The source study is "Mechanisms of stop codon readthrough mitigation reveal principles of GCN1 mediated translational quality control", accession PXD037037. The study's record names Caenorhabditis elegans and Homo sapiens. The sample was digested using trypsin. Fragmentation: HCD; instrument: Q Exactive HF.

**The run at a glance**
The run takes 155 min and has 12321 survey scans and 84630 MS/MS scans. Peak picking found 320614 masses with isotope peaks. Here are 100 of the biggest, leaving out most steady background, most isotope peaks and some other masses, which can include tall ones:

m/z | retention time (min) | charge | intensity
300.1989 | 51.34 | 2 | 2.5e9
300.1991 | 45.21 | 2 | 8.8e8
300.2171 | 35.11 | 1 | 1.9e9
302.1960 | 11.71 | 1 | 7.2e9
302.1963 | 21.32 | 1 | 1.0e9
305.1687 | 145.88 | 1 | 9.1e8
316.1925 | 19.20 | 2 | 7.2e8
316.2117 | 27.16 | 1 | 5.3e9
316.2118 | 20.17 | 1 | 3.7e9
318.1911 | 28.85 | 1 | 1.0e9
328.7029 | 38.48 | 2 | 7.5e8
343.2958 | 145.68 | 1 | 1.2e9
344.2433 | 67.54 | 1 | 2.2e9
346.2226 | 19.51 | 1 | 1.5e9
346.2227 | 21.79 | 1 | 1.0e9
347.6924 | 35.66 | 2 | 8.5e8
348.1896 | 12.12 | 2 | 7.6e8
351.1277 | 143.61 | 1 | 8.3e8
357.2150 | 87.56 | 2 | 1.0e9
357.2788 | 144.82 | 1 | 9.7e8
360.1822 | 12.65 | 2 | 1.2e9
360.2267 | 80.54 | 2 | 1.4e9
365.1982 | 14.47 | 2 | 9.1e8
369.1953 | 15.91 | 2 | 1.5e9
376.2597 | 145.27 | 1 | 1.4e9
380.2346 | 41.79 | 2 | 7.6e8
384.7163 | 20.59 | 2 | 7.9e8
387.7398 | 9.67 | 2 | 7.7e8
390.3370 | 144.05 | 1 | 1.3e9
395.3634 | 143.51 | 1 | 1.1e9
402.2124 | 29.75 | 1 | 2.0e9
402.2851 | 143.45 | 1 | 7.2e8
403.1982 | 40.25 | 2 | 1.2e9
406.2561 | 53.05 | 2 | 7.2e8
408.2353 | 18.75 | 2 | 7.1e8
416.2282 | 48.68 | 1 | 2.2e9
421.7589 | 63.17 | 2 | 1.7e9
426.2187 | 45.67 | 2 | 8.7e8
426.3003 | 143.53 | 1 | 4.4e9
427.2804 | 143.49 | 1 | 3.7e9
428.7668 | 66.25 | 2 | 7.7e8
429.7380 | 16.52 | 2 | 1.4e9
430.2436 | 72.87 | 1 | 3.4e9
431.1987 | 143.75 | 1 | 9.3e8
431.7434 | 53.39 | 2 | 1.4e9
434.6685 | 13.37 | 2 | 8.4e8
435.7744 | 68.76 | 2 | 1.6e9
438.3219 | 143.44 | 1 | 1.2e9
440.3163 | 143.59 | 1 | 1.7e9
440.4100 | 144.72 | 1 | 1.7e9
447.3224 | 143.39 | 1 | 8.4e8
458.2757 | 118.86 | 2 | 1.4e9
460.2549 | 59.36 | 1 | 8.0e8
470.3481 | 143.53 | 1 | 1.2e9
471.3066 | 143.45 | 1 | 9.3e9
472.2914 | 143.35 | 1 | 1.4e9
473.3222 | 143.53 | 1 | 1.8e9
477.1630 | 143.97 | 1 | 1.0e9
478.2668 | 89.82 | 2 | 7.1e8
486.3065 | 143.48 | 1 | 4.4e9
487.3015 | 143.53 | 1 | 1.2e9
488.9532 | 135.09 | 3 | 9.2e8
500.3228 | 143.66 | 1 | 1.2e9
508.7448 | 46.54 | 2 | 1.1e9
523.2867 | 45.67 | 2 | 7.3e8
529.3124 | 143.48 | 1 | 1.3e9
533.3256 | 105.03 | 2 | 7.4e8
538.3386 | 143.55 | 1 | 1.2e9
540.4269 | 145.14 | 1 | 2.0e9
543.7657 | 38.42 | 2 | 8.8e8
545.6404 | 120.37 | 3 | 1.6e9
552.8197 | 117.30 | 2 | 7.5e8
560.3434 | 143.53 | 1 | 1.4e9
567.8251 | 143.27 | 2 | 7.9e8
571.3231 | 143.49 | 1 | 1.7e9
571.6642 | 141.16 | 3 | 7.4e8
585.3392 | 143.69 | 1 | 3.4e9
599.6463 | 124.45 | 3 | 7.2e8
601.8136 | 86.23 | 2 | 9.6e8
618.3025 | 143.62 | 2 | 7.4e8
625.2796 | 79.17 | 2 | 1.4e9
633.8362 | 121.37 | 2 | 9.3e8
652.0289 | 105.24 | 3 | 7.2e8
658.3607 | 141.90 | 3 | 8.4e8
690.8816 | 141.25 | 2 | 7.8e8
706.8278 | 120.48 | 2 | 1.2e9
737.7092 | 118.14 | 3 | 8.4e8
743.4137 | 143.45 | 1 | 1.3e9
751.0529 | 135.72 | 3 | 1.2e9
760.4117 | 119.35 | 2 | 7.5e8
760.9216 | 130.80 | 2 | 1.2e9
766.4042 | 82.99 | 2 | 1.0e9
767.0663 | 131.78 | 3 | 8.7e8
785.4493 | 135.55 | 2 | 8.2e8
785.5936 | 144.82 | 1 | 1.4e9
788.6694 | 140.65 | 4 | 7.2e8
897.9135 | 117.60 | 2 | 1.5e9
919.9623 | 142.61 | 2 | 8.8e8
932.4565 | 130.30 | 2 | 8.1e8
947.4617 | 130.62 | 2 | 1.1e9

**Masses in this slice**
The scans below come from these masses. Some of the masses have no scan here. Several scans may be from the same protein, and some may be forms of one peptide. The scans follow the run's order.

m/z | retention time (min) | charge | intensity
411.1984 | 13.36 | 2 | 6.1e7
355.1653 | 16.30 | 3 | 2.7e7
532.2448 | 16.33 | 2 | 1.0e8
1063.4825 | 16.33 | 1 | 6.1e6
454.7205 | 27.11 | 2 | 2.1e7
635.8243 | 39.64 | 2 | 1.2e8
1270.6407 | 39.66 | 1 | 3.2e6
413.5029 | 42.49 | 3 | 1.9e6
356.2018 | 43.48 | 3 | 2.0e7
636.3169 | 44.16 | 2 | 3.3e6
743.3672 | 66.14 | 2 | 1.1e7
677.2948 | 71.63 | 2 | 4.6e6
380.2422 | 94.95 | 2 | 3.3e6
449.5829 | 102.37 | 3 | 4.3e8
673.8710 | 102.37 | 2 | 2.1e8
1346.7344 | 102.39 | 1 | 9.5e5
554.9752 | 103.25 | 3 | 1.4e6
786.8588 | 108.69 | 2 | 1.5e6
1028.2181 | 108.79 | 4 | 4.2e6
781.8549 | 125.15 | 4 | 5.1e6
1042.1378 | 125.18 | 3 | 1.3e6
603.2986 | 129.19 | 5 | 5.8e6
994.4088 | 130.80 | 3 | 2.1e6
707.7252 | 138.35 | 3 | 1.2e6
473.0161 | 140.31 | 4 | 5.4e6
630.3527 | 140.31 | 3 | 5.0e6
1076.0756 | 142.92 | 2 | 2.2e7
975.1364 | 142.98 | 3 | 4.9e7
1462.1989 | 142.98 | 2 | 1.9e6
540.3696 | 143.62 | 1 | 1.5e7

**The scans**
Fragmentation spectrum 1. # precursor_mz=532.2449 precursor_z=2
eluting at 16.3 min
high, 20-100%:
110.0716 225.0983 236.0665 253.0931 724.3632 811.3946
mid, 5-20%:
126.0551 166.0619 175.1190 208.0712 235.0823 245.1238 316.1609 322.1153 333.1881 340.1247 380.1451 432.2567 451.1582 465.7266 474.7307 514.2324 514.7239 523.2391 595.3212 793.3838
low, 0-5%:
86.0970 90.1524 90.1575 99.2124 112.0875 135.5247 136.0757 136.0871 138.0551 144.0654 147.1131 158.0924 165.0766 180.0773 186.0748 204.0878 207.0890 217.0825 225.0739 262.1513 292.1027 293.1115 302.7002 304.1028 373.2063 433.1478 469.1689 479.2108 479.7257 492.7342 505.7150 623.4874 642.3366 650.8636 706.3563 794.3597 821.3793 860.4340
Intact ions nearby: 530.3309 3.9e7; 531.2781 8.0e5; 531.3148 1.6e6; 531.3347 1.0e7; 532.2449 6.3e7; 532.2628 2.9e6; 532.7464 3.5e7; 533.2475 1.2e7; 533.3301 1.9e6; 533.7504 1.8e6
Peptide call: DHSEYVASR
P(correct): 99%
Alternative assignments: none in contention
Annotation: b(2) 253.0931, y(7) 811.3946, a(2) 225.0983, y(6) 724.3632, H immonium 110.0716, y(5) 595.3212, y(1) 175.1190, b(2)-18 235.0823, y(8)-18(2+) 465.7266, parent-18(2+) 523.2391, y(8)(2+) 474.7307, b(3)-18 322.1153, b(3) 340.1247, y(4) 432.2567, SEY internal 380.1451, y(7)-18 793.3838, y(3) 333.1881, y(3)-17 316.1609, y(2)-17 245.1238, b(4)-18 451.1582, y(6)-18 706.3563, y(2) 262.1513, y(1)-17 158.0924, b(4) 469.1689, R-17 immonium 112.0875, Y immonium 136.0757, SE internal 217.0825, SEYV internal 479.2108, EY internal 293.1115

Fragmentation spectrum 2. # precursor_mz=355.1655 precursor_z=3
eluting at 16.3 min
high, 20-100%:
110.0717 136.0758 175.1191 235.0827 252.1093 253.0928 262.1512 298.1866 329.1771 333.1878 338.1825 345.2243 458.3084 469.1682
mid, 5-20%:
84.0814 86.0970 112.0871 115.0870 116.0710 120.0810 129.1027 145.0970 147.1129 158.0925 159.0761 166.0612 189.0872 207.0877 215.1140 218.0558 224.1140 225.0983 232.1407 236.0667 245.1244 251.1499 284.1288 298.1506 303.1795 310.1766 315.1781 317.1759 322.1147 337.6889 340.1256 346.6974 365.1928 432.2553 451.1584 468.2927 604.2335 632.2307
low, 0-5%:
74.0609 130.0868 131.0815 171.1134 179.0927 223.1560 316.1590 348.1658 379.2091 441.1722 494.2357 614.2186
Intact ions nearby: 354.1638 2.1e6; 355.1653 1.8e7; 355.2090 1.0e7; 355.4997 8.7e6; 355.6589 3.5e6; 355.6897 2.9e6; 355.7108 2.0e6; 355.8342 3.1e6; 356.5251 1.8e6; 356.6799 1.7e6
The same neutral mass as scan 1, at another charge and at about the same time. The peaks in common include scan 1's b(2), b(3), b(4), y(1), y(2), y(3) and y(4).
Peptide call: DHSEYVASR
P(correct): 99%
Alternative assignments: none in contention
Annotation: y(3) 333.1878, Y immonium 136.0758, b(2)-18 235.0827, b(2) 253.0928, y(1) 175.1191, H immonium 110.0717, b(4) 469.1682, y(2) 262.1512, y(1)-17 158.0925, b(4)-18 451.1584, b(3) 340.1256, y(3)-18 315.1781, y(4) 432.2553, b(3)-18 322.1147, y(2)-17 245.1244, b(5) 632.2307, R-17 immonium 112.0871, a(2) 225.0983, a(5) 604.2335, AS internal 159.0761, a(4) 441.1722, y(3)-17 316.1590, AS-28 internal 131.0815, b(5)-18 614.2186, VA internal 171.1134

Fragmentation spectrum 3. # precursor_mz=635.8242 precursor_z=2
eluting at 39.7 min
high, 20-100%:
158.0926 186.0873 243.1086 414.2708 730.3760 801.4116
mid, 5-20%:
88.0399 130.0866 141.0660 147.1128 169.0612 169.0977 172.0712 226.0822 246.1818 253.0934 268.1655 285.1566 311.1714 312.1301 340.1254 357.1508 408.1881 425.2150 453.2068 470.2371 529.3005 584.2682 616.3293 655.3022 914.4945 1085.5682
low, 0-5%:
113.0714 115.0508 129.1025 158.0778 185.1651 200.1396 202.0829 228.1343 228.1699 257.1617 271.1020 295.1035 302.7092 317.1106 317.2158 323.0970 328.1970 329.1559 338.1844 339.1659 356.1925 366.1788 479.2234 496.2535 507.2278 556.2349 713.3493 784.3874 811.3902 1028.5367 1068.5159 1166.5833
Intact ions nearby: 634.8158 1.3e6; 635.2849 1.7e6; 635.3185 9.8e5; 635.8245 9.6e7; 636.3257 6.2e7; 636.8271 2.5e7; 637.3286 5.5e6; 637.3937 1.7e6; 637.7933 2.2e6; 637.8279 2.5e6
Peptide call: NAGNLANSDPAVK
P(correct): 99%
Alternative assignments: none in contention
Annotation: y(4) 414.2708, b(2) 186.0873, a(2) 158.0926, y(8) 801.4116, y(7) 730.3760, b(3) 243.1086, y(1) 147.1128, y(9) 914.4945, y(2) 246.1818, y(11) 1085.5682, b(4) 357.1508, b(4)-17 340.1254, PA internal 169.0977, b(5) 470.2371, PAV internal 268.1655, GN internal 172.0712, D immonium 88.0399, b(5)-17 453.2068, y(6) 616.3293, b(3)-17 226.0822, GNL internal 285.1566, y(1)-17 130.0866, b(2)-17 169.0612, y(5) 529.3005, y(7)-17 713.3493, y(1)-18 129.1025, NL-28 internal 200.1396, y(10) 1028.5367, NL internal 228.1343, y(3) 317.2158, NSD internal 317.1106, NS internal 202.0829, AGNL internal 356.1925, y(2)-18 228.1699, y(8)-17 784.3874, a(4) 329.1559

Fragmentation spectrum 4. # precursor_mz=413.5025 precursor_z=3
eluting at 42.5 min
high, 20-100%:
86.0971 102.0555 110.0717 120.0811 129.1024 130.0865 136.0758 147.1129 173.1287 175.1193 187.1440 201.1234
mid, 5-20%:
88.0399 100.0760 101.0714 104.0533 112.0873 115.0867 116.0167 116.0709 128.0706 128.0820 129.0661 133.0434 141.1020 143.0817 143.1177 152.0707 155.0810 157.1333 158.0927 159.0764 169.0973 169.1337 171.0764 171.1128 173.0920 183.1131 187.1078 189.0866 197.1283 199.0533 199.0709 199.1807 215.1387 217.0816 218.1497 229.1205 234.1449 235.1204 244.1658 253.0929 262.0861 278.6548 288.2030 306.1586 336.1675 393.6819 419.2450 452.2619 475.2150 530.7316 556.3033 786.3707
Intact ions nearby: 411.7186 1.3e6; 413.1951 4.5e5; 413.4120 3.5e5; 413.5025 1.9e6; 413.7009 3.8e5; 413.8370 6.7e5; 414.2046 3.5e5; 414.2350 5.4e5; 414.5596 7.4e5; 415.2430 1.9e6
Peptide call: C[+57.0215]EYDDHIMR
P(correct): 99%
Alternative assignments: none in contention
Annotation: L/I immonium 86.0971, Y immonium 136.0758, H immonium 110.0717, y(1) 175.1193, E immonium 102.0555, y(3) 419.2450, y(4)(2+) 278.6548, a(1) 133.0434, y(2) 306.1586, y(6)(2+) 393.6819, y(1)-17 158.0927, D immonium 88.0399, M immonium 104.0533, y(4) 556.3033, y(5)(2+) 336.1675, R-17 immonium 112.0873, a(2) 262.0861, y(8)-18(2+) 530.7316, y(7)(2+) 475.2150, DH internal 253.0929

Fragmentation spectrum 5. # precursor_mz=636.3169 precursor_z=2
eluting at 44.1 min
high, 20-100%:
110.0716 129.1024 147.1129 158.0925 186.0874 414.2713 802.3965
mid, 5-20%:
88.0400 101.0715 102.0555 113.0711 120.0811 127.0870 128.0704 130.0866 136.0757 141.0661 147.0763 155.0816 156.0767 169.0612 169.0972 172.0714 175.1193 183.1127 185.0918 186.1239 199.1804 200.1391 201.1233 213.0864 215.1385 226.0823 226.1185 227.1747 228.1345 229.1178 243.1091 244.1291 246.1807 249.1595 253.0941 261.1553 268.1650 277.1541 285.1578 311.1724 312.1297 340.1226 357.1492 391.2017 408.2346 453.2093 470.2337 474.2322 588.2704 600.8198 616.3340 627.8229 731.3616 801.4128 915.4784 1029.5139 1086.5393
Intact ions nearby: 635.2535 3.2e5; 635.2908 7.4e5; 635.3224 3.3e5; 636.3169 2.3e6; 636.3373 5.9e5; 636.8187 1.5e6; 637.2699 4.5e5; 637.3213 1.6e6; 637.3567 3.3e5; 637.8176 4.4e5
Compared with scan 3, this peptide measures about 0.99 Da heavier. Recurring here: that scan's b(2), b(3), b(4), b(5), y(1), y(2), y(4) and y(6). Moved by the same mass: scan 3's y(7) to 731.3616, y(8) to 802.3965, y(9) to 915.4784, y(10) to 1029.5139, y(11) to 1086.5393.
Peptide call: NAGNLAN[+0.9840]SDPAVK
P(correct): 99%
Alternative assignments: none in contention
Annotation: y(4) 414.2713, b(2) 186.0874, a(2) 158.0925, y(1) 147.1129, y(1)-18 129.1024, y(8) 802.3965, y(7) 731.3616, b(3) 243.1091, y(1)-17 130.0866, PA internal 169.0972, y(6) 616.3340, y(11) 1086.5393, y(2) 246.1807, b(4) 357.1492, PAV internal 268.1650, y(9) 915.4784, D immonium 88.0400, b(5) 470.2337, b(4)-17 340.1226, GN internal 172.0714, b(2)-17 169.0612, b(3)-17 226.0823, b(5)-17 453.2093, NL internal 228.1345, NL-28 internal 200.1391, y(10) 1029.5139, DP-28 internal 185.0918, GNL internal 285.1578, DP internal 213.0864

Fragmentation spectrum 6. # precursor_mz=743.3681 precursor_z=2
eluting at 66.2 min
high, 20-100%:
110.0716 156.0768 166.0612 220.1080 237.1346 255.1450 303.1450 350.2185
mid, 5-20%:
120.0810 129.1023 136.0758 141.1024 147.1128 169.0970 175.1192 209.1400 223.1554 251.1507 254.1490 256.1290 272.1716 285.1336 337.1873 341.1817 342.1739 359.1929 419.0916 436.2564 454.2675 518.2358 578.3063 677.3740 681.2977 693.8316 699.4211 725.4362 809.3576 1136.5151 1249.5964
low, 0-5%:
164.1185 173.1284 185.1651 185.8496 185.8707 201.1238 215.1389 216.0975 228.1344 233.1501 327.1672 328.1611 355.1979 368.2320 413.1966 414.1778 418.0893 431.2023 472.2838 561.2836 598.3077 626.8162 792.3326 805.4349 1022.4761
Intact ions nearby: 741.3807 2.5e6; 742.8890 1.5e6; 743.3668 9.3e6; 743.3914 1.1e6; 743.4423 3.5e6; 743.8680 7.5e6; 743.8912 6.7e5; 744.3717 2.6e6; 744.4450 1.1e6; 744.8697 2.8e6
Peptide call: VHINNVQYSQFH
P(correct): 99%
Alternative assignments: none in contention
Annotation: b(2) 237.1346, y(1) 156.0768, H immonium 110.0716, b(3) 350.2185, y(2) 303.1450, a(2) 209.1400, y(4) 518.2358, y(10) 1249.5964, y(11)(2+) 693.8316, y(9) 1136.5151, F immonium 120.0810, HI-28 internal 223.1554, b(5) 578.3063, y(5) 681.2977, HI internal 251.1507, Y immonium 136.0758, b(6) 677.3740, y(2)-18 285.1336, y(6) 809.3576, IN internal 228.1344, SQ internal 216.0975, b(7) 805.4349, y(6)-17 792.3326, y(8) 1022.4761, NNV internal 328.1611, y(3)-17 414.1778, y(3) 431.2023, b(5)-17 561.2836, y(3)-18 413.1966

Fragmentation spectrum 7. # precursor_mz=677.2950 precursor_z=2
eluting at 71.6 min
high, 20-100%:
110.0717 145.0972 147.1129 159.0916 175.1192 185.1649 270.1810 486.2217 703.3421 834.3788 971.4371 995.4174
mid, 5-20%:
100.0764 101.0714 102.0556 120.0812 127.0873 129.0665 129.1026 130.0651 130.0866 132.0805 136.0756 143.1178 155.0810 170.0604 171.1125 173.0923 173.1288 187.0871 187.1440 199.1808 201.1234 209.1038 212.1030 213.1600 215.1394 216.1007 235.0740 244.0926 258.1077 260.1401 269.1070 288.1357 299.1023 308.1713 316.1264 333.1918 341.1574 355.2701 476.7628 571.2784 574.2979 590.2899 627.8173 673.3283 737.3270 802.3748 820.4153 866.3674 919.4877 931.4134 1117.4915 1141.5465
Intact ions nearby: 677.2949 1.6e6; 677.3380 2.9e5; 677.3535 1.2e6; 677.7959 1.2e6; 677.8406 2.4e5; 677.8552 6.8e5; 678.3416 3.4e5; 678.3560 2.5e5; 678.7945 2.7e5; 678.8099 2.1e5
Peptide call: ATWEEM[+15.9949]EQWK
P(correct): 99%
Alternative assignments: none in contention
Annotation: W immonium 159.0916, y(1) 147.1129, y(7) 995.4174, a(2) 145.0972, y(1)-18 129.1026, y(1)-17 130.0866, y(6) 866.3674, y(2) 333.1918, b(2) 173.0923, y(7)-64 931.4134, E immonium 102.0556, Q immonium 101.0714, y(6)-64 802.3748, b(3)-18 341.1574, b(2)-18 155.0810, y(4) 590.2899, y(5) 737.3270, y(8)-64 1117.4915, y(5)-64 673.3283
Likely co-fragmented peptide: VLGIHMETSGPGR (2+, m/z 677.35): y(1) 175.1192, b(2) 213.1600, b(3) 270.1810, y(6) 574.2979, y(8) 834.3788, y(9) 971.4371, y(11) 1141.5465

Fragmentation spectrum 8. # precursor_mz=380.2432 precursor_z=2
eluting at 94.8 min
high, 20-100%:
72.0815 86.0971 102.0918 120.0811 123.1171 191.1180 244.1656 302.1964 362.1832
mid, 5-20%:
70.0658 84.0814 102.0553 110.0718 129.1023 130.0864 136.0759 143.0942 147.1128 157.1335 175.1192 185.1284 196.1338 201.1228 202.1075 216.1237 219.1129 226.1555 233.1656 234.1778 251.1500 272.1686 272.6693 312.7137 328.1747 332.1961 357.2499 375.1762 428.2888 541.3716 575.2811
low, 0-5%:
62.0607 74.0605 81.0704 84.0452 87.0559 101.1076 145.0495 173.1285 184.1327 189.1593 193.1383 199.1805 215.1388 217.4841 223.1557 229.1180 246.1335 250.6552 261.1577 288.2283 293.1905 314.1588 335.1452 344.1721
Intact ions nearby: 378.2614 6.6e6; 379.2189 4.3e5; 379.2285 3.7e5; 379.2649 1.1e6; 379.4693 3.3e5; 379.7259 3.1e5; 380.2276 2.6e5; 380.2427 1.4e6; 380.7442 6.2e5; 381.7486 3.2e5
Peptide call: AFLAIPK
P(correct): 98%
Alternative assignments: none in contention
Annotation: y(2) 244.1656, F immonium 120.0811, a(2) 191.1180, L/I immonium 86.0971, b(2) 219.1129, K-17 immonium 84.0814, P immonium 70.0658, y(1)-18 129.1023, y(1) 147.1128, y(2)-18 226.1555, LA internal 185.1284, y(5) 541.3716, y(4) 428.2888, b(3) 332.1961, y(1)-17 130.0864, y(3) 357.2499, LA-28 internal 157.1335, FL-28 internal 233.1656, FL internal 261.1577, K immonium 101.1076

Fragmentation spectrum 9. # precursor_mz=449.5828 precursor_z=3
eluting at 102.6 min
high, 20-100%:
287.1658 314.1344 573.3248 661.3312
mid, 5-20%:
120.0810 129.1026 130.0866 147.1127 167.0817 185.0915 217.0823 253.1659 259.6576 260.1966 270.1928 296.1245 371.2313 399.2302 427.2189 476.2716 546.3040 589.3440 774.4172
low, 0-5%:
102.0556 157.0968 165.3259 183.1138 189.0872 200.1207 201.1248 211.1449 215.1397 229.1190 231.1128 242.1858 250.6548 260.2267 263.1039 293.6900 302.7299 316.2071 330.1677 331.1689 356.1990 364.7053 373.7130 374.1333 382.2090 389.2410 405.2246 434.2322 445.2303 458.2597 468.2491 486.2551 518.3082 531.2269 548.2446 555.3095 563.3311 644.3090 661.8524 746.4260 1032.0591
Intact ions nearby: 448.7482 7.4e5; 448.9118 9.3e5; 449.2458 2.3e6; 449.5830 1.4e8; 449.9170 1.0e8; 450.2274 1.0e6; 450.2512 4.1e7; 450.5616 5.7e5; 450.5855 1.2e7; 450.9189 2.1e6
Peptide call: LREFDLPSELK
P(correct): 99%
Alternative assignments: none in contention
Annotation: b(5) 661.3312, y(5) 573.3248, y(5)(2+) 287.1658, PSE internal 314.1344, y(4) 476.2716, y(2) 260.1966, PSE-18 internal 296.1245, y(1) 147.1127, b(2)-17 253.1659, LPSE internal 427.2189, y(1)-18 129.1026, F immonium 120.0810, y(3)-18 371.2313, PS internal 185.0915, b(4) 546.3040, PS-18 internal 167.0817, SE internal 217.0823, y(1)-17 130.0866, b(6) 774.4172, b(2) 270.1928, y(5)-18 555.3095, b(5)(2+) 331.1689, b(3)-17 382.2090, REFD internal 548.2446, y(3) 389.2410, y(2)-18 242.1858, SE-28 internal 189.0872, E immonium 102.0556, PS-28 internal 157.0968, SEL internal 330.1677, a(4) 518.3082, y(4)-18 458.2597, DL-28 internal 201.1248, b(5)-17 644.3090, LP internal 211.1449, DL internal 229.1190, FD internal 263.1039, b(3)(2+) 200.1207

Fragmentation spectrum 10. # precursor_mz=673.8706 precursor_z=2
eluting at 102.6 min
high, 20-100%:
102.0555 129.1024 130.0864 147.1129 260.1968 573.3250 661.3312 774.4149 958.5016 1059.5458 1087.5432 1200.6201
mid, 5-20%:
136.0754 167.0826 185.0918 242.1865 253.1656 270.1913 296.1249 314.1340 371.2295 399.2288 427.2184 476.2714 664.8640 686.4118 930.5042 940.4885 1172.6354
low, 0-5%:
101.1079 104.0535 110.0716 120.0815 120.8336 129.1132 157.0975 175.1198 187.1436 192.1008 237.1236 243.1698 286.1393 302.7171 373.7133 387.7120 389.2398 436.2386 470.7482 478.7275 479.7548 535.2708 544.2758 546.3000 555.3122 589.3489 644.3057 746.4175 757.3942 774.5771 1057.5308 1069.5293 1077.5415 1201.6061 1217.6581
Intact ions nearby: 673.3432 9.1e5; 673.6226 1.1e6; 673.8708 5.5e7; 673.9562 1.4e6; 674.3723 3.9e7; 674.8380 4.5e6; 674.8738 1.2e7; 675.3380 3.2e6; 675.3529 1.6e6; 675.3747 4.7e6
Same neutral mass as scan 9, at another charge and at about the same time. Shared peaks include scan 9's b(4), b(5), b(6), y(1), y(2), y(3), y(4) and y(5).
Peptide call: LREFDLPSELK
P(correct): 99%
Alternative assignments: none in contention
Annotation: b(9) 1087.5432, b(5) 661.3312, y(1) 147.1129, b(6) 774.4149, y(2) 260.1968, y(1)-18 129.1024, y(1)-17 130.0864, y(9)-18 1059.5458, y(5) 573.3250, E immonium 102.0555, b(8) 958.5016, b(10) 1200.6201, y(6) 686.4118, b(8)-18 940.4885, PSE internal 314.1340, b(2)-17 253.1656, y(3)-18 371.2295, PS-18 internal 167.0826, PSE-18 internal 296.1249, a(10) 1172.6354, LPSE internal 427.2184, y(2)-18 242.1865, parent-18(2+) 664.8640, a(8) 930.5042, b(2) 270.1913, PS internal 185.0918, y(4) 476.2714, b(9)-18(2+) 535.2708, b(9)(2+) 544.2758, b(5)-17 644.3057, b(6)-17 757.3942, a(6) 746.4175, b(9)-18 1069.5293, y(9) 1077.5415, b(7)(2+) 436.2386, b(8)-18(2+) 470.7482, R immonium 129.1132, b(4) 546.3000, y(3) 389.2398, y(2)-17 243.1698, b(8)(2+) 479.7548, y(5)-18 555.3122, K immonium 101.1079, b(6)(2+) 387.7120, F immonium 120.0815, PS-28 internal 157.0975

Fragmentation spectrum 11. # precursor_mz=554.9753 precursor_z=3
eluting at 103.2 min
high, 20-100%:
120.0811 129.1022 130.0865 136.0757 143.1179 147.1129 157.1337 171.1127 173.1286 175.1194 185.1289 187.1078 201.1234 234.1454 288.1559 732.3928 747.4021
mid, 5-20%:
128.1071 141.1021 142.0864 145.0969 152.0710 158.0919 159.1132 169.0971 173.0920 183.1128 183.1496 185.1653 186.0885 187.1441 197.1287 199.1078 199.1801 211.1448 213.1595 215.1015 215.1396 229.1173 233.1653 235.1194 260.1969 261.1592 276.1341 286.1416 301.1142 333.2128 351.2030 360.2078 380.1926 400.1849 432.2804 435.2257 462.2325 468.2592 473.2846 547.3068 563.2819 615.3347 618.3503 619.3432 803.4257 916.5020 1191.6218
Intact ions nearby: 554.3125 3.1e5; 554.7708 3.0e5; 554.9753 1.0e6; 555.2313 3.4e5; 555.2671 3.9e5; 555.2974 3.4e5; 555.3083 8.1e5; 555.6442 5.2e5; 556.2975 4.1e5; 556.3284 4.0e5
Peptide call: LATK[+58.0055]FQLANADVVSK
P(correct): 70%
Alternative assignments: none in contention
Annotation: F immonium 120.0811, y(1)-18 129.1022, a(2) 157.1337, y(1) 147.1129, y(2) 234.1454, y(7) 732.3928, y(1)-17 130.0865, b(2) 185.1289, b(6) 747.4021, y(3) 333.2128, y(8) 803.4257, y(6) 618.3503, NADV internal 400.1849, y(4) 432.2804, NAD internal 301.1142, y(5) 547.3068, b(5) 619.3432, TK[+58.0055]F internal 435.2257, ADV internal 286.1416, y(11) 1191.6218, y(9) 916.5020, K[+58.0055]FQ internal 462.2325, TK[+58.0055]FQ internal 563.2819

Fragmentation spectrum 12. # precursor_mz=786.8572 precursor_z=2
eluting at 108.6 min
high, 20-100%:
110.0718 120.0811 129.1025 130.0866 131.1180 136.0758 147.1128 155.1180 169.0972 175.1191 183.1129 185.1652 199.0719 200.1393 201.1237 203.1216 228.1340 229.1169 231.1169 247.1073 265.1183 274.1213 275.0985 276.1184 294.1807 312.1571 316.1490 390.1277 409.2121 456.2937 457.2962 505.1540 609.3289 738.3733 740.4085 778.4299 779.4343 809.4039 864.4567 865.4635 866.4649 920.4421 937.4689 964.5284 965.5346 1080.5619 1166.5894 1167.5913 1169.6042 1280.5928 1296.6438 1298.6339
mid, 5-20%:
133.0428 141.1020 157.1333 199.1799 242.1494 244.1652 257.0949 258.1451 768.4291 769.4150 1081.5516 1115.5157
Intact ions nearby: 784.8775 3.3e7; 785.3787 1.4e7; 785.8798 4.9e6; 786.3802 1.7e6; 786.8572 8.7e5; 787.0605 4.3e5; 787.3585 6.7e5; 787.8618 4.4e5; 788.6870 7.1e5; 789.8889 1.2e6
Peptide call: EYDDLQAESLDFK
P(correct): 99%
Alternative assignments: none in contention
Annotation: a(2) 265.1183, Y immonium 136.0758, y(2) 294.1807, y(7) 809.4039, F immonium 120.0811, y(1) 147.1128, y(1)-18 129.1025, b(2)-18 275.0985, b(4)-18 505.1540, y(5) 609.3289, y(3) 409.2121, y(11) 1280.5928, y(8)-17 920.4421, y(1)-17 130.0866, y(8) 937.4689, b(3)-18 390.1277, SLD internal 316.1490, y(6) 738.3733

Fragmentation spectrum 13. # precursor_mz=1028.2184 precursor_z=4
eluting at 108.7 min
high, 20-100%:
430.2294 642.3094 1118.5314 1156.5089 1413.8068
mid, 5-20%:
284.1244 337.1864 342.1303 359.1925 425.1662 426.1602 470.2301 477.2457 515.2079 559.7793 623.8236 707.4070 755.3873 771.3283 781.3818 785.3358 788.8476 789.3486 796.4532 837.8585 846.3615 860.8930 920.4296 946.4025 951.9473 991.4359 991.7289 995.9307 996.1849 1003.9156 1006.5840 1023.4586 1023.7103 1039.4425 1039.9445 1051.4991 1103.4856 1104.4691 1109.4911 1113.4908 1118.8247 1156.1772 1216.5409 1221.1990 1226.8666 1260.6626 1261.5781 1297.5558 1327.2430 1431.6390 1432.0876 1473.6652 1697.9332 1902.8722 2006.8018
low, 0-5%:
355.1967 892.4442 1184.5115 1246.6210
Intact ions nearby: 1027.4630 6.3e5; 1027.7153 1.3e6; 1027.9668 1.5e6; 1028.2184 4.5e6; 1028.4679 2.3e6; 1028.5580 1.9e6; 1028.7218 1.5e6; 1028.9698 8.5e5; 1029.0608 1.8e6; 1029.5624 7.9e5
Peptide call: KPEDWDEREYIDDAEDAKPEDWEKPEHIPDPDAK picked at isotope +2
P(correct): 99%
Alternative assignments: none in contention
Annotation: y(4) 430.2294, y(6) 642.3094, y(10) 1118.5314, b(28)(3+) 13C 1156.5089, b(16)(2+) 1003.9156, y(16)(2+) 951.9473, parent-17(4+) 13C 1023.7103, b(18)(2+) 1103.4856, parent-17(4+) 1023.4586, b(30)(3+) 1226.8666, b(17)(2+) 13C 1039.9445, b(13)(2+) 846.3615, b(6) 771.3283, b(12)(2+) 13C 789.3486, b(17)(2+) 1039.4425, b(4) 470.2301, b(28)(3+) 1156.1772, b(12)(2+) 788.8476, PED internal 342.1303, y(18)(2+) 1051.4991, PDA internal 284.1244, PEHI internal 477.2457, b(20)(2+) 1216.5409, y(16) 1902.8722, b(3)-18 337.1864, b(32)(3+) 1297.5558, PDPD internal 425.1662, b(16) 2006.8018, b(15)(2+) 946.4025, y(13)(2+) 781.3818, b(13)-17(2+) 837.8585, y(11)(2+) 623.8236, y(10)(2+) 559.7793, y(7) 755.3873, y(33)(3+) 1327.2430, y(8) 892.4442, b(3) 355.1967, y(11) 1246.6210

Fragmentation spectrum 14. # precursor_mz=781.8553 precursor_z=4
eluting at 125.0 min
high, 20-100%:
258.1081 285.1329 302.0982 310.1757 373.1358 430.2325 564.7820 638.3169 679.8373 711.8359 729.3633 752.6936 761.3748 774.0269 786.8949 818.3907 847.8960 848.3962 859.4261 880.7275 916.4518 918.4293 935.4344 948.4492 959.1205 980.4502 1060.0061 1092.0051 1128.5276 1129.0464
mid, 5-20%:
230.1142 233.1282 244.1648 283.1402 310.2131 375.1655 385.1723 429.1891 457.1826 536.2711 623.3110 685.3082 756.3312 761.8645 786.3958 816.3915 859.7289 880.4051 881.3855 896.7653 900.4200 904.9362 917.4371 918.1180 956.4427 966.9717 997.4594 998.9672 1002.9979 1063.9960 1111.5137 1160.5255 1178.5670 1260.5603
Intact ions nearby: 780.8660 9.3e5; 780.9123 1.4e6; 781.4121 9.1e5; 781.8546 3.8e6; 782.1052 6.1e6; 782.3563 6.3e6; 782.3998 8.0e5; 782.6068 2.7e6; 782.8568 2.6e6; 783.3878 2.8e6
Peptide call: ADADLGDFHGETPYNVM[+15.9949]FGPDIC[+57.0215]GPTRR
P(correct): 99%
Alternative assignments: none in contention
Annotation: y(7)(2+) 430.2325, y(19)-64(2+) 1060.0061, y(19)(2+) 1092.0051, y(11)(2+) 638.3169, y(12)(2+) 711.8359, y(10)(2+) 564.7820, b(4) 373.1358, y(12)-64(2+) 679.8373, DAD internal 302.0982, b(3) 258.1081, y(16)-64(2+) 916.4518, y(16)(2+) 948.4492, y(20)(3+) 774.0269, y(13)(2+) 761.3748, y(14)-64(2+) 13C 786.8949, y(14)(2+) 818.3907, PYN internal 375.1655, y(25)(3+) 956.4427, y(14)-64(2+) 786.3958, y(23)(3+) 880.4051, y(17)-64(2+) 966.9717, GETP internal 385.1723, y(9)(2+) 536.2711, y(20)(2+) 1160.5255, a(3) 230.1142, y(17)(2+) 998.9672, GDFH internal 457.1826

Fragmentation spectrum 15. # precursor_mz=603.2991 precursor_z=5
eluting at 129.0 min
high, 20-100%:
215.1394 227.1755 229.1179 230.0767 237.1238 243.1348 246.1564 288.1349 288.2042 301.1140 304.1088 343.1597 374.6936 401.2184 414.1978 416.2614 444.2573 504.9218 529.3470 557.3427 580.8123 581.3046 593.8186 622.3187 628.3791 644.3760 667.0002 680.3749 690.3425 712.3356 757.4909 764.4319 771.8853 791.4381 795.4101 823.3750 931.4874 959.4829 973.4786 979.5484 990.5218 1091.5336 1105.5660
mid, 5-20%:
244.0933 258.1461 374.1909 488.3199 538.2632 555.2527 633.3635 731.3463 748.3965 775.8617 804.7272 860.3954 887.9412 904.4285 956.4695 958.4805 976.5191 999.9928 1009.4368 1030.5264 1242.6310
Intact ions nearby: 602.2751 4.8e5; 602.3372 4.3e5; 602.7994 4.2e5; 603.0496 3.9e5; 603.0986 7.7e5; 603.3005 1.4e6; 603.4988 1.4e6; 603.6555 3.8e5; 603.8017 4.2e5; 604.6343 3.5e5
Peptide call: IDNAWGNEISHANPLHHDQAFDLQIR picked at isotope +1
P(correct): 98%
Alternative assignments: none in contention
Annotation: y(5) 644.3760, y(4) 529.3470, y(3) 416.2614, b(2) 229.1179, DNA internal 301.1140, b(3) 343.1597, y(2) 288.2042, y(11)(2+) 690.3425, y(6) 791.4381, y(17)(3+) 667.0002, y(8) 990.5218, b(4) 414.1978, y(13)(2+) 795.4101, y(9) 1105.5660, y(17)(2+) 999.9928, y(10) 1242.6310, y(15)(2+) 887.9412, y(21)(3+) 804.7272, y(16)(2+) 956.4695

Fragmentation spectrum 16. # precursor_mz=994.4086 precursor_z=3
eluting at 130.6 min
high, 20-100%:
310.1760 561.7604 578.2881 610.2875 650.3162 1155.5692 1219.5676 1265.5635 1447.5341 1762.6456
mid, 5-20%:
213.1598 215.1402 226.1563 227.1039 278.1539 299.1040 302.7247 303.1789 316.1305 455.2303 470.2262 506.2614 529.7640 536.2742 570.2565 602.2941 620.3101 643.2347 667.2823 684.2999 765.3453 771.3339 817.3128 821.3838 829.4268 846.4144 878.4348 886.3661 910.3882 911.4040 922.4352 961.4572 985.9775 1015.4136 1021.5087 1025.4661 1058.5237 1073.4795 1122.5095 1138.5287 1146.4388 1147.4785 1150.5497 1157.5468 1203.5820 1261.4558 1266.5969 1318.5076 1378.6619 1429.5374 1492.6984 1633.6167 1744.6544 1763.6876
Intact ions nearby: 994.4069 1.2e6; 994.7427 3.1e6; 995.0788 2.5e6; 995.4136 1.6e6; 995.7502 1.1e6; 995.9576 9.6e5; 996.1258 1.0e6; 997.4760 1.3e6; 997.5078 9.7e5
Peptide call: KPEDWDDEMDGEWEPPM[+15.9949]IDNPEYK
P(correct): 99%
Alternative assignments: none in contention
Annotation: y(10)(2+) 610.2875, y(10) 1219.5676, y(10)-64 1155.5692, y(10)-64(2+) 578.2881, b(12) 1447.5341, b(14) 1762.6456, y(2) 310.1760, y(9)(2+) 561.7604, y(5) 650.3162, y(9) 1122.5095, y(4) 536.2742, PPM[+15.9949]IDN internal 684.2999, y(9)-64 1058.5237, b(10) 1261.4558, b(7) 886.3661, b(6) 771.3339, b(8) 1015.4136, y(9)-64(2+) 529.7640, EW internal 316.1305, y(6) 765.3453, b(4)-17(2+) 227.1039, b(9) 1146.4388, b(13) 1633.6167, b(11) 1318.5076, y(7) 878.4348, b(2) 226.1563, PEDWD internal 643.2347, b(12)-18 1429.5374, b(13)(2+) 817.3128, y(8) 1025.4661, b(14)-18 1744.6544, PPM[+15.9949]I internal 455.2303, b(4) 470.2262

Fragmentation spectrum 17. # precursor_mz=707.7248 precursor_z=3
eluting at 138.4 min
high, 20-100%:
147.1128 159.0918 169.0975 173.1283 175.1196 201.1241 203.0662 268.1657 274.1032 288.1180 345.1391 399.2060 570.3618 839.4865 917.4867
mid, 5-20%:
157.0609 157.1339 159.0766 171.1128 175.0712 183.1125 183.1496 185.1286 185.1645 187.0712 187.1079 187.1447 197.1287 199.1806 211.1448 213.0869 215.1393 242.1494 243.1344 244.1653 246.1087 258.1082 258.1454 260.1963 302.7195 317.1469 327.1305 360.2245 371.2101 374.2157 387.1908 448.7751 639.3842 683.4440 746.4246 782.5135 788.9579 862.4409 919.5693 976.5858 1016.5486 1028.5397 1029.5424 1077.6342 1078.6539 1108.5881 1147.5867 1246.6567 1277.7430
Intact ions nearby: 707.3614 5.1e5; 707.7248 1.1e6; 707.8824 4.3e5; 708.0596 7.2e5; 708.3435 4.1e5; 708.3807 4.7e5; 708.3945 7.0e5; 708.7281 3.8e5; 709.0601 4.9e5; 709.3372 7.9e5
Peptide call: SDAAVTGEISLTGHVLPIGGVK
P(correct): 99%
Alternative assignments: none in contention
Annotation: b(3) 274.1032, PIG internal 268.1657, b(2) 203.0662, y(6) 570.3618, b(4) 345.1391, y(1) 147.1128, TGE internal 288.1180, y(17)(2+) 839.4865, y(7) 683.4440, y(11) 1077.6342, y(13) 1277.7430, y(10) 976.5858, y(4) 360.2245, a(3) 246.1087, y(13)(2+) 639.3842, y(8) 782.5135, y(16)(2+) 788.9579, a(4) 317.1469, VTG internal 258.1454, y(9) 919.5693, AAV internal 242.1494, a(2) 175.0712, b(4)-18 327.1305, DAA internal 258.1082

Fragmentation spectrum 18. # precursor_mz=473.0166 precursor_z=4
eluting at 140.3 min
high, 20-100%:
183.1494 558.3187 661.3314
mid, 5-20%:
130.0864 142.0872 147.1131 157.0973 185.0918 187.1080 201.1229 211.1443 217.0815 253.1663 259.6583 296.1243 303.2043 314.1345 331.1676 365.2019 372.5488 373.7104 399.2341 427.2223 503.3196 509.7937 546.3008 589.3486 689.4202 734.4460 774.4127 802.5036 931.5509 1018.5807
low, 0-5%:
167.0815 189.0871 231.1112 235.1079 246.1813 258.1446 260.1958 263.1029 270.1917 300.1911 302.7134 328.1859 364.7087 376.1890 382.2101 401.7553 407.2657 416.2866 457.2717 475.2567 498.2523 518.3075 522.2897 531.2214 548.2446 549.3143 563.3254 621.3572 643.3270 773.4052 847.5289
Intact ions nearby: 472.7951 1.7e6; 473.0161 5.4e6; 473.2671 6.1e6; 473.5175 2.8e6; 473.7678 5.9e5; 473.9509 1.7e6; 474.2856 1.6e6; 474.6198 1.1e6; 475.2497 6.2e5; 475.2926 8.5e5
Relative to scan 10, the neutral mass is about 542.31 Da heavier. The peaks in common include scan 10's b(2), b(4), b(5), b(6) and y(1). Moved by the same mass: scan 10's y(2) to 802.5036 (y(7) here), y(3) to 931.5509 (y(8) here), y(4) to 1018.5807 (y(9) here).
Peptide call: LREFDLPSELK[+58.0055]SIGVK
P(correct): 75%
Alternative assignments: none in contention
Annotation: b(5) 661.3314, LP-28 internal 183.1494, y(10)(2+) 558.3187, y(1) 147.1131, y(5) 503.3196, y(9) 1018.5807, y(1)-17 130.0864, LP internal 211.1443, y(6) 689.4202, b(2)-17 253.1663, GV internal 157.0973, y(7) 802.5036, y(9)(2+) 509.7937, y(3) 303.2043, PSE internal 314.1345, b(6) 774.4127, b(3) 399.2341, y(10)(3+) 372.5488, PS internal 185.0918, SE internal 217.0815, PSE-18 internal 296.1243, b(5)(2+) 331.1676, b(4) 546.3008, y(8) 931.5509, LPSE internal 427.2223, SI internal 201.1229, PS-18 internal 167.0815, SE-28 internal 189.0871, LK[+58.0055] internal 300.1911, y(7)(2+) 401.7553, y(4) 416.2866, y(2) 246.1813, b(2) 270.1917, y(10)-18(2+) 549.3143, a(4) 518.3075, REFD internal 548.2446, FD internal 263.1029, y(8)-18(2+) 457.2717, b(3)-17 382.2101, SIG internal 258.1446, FD-28 internal 235.1079, FDL internal 376.1890

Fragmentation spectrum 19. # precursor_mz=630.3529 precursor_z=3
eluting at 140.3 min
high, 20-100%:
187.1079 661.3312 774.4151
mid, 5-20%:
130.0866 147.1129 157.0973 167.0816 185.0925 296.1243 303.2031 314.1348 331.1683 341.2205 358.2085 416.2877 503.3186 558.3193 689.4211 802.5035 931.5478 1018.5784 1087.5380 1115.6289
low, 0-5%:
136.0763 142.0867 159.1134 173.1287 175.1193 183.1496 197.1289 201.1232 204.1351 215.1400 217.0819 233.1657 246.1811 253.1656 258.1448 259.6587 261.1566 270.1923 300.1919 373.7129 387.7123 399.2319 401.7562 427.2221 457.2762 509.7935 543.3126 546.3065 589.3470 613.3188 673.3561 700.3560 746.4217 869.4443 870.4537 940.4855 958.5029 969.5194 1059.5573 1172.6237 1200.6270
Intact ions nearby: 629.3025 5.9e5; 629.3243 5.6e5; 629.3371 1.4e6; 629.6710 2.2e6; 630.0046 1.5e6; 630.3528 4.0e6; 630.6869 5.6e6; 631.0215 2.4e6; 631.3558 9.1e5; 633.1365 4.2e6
Relative to scan 10, this peptide measures about 542.31 Da heavier. The peaks in common include that scan's b(4), b(5), b(6), b(6)(2+), b(8), b(9), b(10) and y(1). Moved by the same mass: that scan's y(2) to 802.5035 (y(7) here), y(3) to 931.5478 (y(8) here), y(4) to 1018.5784 (y(9) here), y(5) to 1115.6289 (y(10) here).
Peptide call: LREFDLPSELK[+58.0055]SIGVK
P(correct): 75%
Alternative assignments: none in contention
Annotation: b(5) 661.3312, b(6) 774.4151, y(5) 503.3186, y(9) 1018.5784, y(1) 147.1129, y(6) 689.4211, y(10)(2+) 558.3193, b(9) 1087.5380, y(1)-17 130.0866, y(7) 802.5035, y(3) 303.2031, y(8) 931.5478, y(10) 1115.6289, b(5)(2+) 331.1683, PSE internal 314.1348, PS internal 185.0925, GV internal 157.0973, y(4) 416.2877, PS-18 internal 167.0816, PSE-18 internal 296.1243, a(6) 746.4217, b(8)-18 940.4855, SI internal 201.1232, b(8) 958.5029, b(10) 1200.6270, SIG internal 258.1448, y(8)-18(2+) 457.2762, b(2)-17 253.1656, SI-28 internal 173.1287, y(7)(2+) 401.7562, LPSE internal 427.2221, b(4) 546.3065, y(2) 246.1811, LK[+58.0055] internal 300.1919, b(2) 270.1923, b(3) 399.2319, SE internal 217.0819, PSELK[+58.0055] internal 613.3188, b(6)(2+) 387.7123, PSELK[+58.0055]S internal 700.3560, y(9)(2+) 509.7935

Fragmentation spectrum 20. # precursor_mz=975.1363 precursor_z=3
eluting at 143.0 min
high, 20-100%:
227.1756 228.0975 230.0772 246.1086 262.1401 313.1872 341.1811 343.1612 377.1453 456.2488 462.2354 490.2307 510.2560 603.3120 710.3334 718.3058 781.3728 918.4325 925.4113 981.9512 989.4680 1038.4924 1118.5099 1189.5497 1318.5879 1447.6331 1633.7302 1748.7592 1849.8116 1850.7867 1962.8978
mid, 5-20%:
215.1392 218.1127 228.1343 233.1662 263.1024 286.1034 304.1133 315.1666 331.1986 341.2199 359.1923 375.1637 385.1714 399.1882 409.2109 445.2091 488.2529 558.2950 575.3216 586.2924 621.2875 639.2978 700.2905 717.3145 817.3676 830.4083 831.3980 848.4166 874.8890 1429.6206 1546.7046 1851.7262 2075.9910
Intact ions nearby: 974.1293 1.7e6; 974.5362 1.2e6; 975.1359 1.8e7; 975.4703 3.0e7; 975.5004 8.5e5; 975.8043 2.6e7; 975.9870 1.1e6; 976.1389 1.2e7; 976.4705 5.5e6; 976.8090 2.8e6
Peptide call: SGTIFDNIIITDSVEEAEAHAAETFDK
P(correct): 99%
Alternative assignments: none in contention
Annotation: b(3) 246.1086, b(3)-18 228.0975, y(13) 1447.6331, y(17) 1849.8116, IFDN internal 490.2307, y(8) 918.4325, b(4)-18 341.1811, FDN internal 377.1453, DNI internal 343.1612, y(7) 781.3728, y(11) 1189.5497, y(9) 989.4680, y(17)(2+) 925.4113, y(12) 1318.5879, y(10) 1118.5099, y(18) 1962.8978, y(4) 510.2560, y(6) 710.3334, DN internal 230.0772, y(18)(2+) 981.9512, II internal 227.1756, y(19)(2+) 1038.4924, y(16) 1748.7592, y(15) 1633.7302, y(2) 262.1401, DNII internal 456.2488, b(7)-17 718.3058, NI internal 228.1343, y(14) 1546.7046, a(4) 331.1986, b(4) 359.1923, TDS internal 304.1133, y(5) 639.2978, b(8) 848.4166, y(15)(2+) 817.3676, b(6) 621.2875, y(16)(2+) 874.8890, NII internal 341.2199, b(5)-18 488.2529, y(13)-18 1429.6206, TDS-18 internal 286.1034, FD internal 263.1024, TI internal 215.1392, y(3) 409.2109, a(3) 218.1127, b(7)-18 717.3145, b(8)-18 830.4083, y(19) 2075.9910

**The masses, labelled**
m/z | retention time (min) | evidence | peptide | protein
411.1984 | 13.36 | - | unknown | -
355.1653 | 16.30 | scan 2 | DHSEYVASR | atp-4
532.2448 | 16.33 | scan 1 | DHSEYVASR | atp-4
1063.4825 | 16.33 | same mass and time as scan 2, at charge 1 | DHSEYVASR | atp-4
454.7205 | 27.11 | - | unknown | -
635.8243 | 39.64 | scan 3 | NAGNLANSDPAVK | atp-4
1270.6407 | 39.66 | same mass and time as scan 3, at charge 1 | NAGNLANSDPAVK | atp-4
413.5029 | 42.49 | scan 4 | C[+57.0215]EYDDHIMR | ndub-7
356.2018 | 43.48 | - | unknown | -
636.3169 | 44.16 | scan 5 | NAGNLAN[+0.9840]SDPAVK | atp-4
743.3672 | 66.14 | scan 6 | VHINNVQYSQFH | lec-9
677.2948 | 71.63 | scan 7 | ATWEEM[+15.9949]EQWK | ndub-7
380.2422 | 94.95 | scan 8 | AFLAIPK | dhs-3
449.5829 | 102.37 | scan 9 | LREFDLPSELK | ule-5
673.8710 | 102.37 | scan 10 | LREFDLPSELK | ule-5
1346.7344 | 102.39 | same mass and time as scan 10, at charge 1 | LREFDLPSELK | ule-5
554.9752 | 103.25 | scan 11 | LATK[+58.0055]FQLANADVVSK (uncertain) | atp-4, if the peptide is right
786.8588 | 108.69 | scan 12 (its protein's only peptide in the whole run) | EYDDLQAESLDFK | C34C12.8 (rests on one peptide)
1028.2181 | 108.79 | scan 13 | KPEDWDEREYIDDAEDAKPEDWEKPEHIPDPDAK picked at isotope +2 | crt-1
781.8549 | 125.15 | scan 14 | ADADLGDFHGETPYNVM[+15.9949]FGPDIC[+57.0215]GPTRR | crt-1
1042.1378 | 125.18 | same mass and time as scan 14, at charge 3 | ADADLGDFHGETPYNVM[+15.9949]FGPDIC[+57.0215]GPTRR | crt-1
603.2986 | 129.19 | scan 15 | IDNAWGNEISHANPLHHDQAFDLQIR picked at isotope +1 | lec-9
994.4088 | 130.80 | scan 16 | KPEDWDDEMDGEWEPPM[+15.9949]IDNPEYK | crt-1
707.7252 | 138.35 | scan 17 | SDAAVTGEISLTGHVLPIGGVK | lonp-2
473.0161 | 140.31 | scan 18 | LREFDLPSELK[+58.0055]SIGVK (uncertain) | ule-5, if the peptide is right
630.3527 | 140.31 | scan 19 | LREFDLPSELK[+58.0055]SIGVK (uncertain) | ule-5, if the peptide is right
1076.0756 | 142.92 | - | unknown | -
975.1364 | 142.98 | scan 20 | SGTIFDNIIITDSVEEAEAHAAETFDK | crt-1
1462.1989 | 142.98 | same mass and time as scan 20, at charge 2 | SGTIFDNIIITDSVEEAEAHAAETFDK | crt-1
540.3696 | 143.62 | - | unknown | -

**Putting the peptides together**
- Scans 1, 2, 3 and 5: 2 peptides of ATP synthase-coupling factor 6, mitochondrial (atp-4, O16517). These scans cover residues 36-48 and 105-113 of its 129 residues. Scan 11 may belong here too.
- Scans 4 and 7: 2 peptides of NADH dehydrogenase [ubiquinone] 1 beta subcomplex subunit 7 (ndub-7, P90789). These scans cover residues 44-53 and 94-102 of its 123 residues.
- Scans 6 and 15: 2 peptides of Galectin (lec-9, G5EC10). These scans cover residues 68-93 and 129-140 of its 140 residues.
- Scans 13, 14, 16 and 20: 4 peptides of Calreticulin (crt-1, P27798). These scans cover residues 111-138, 210-267 and 318-344 of its 395 residues.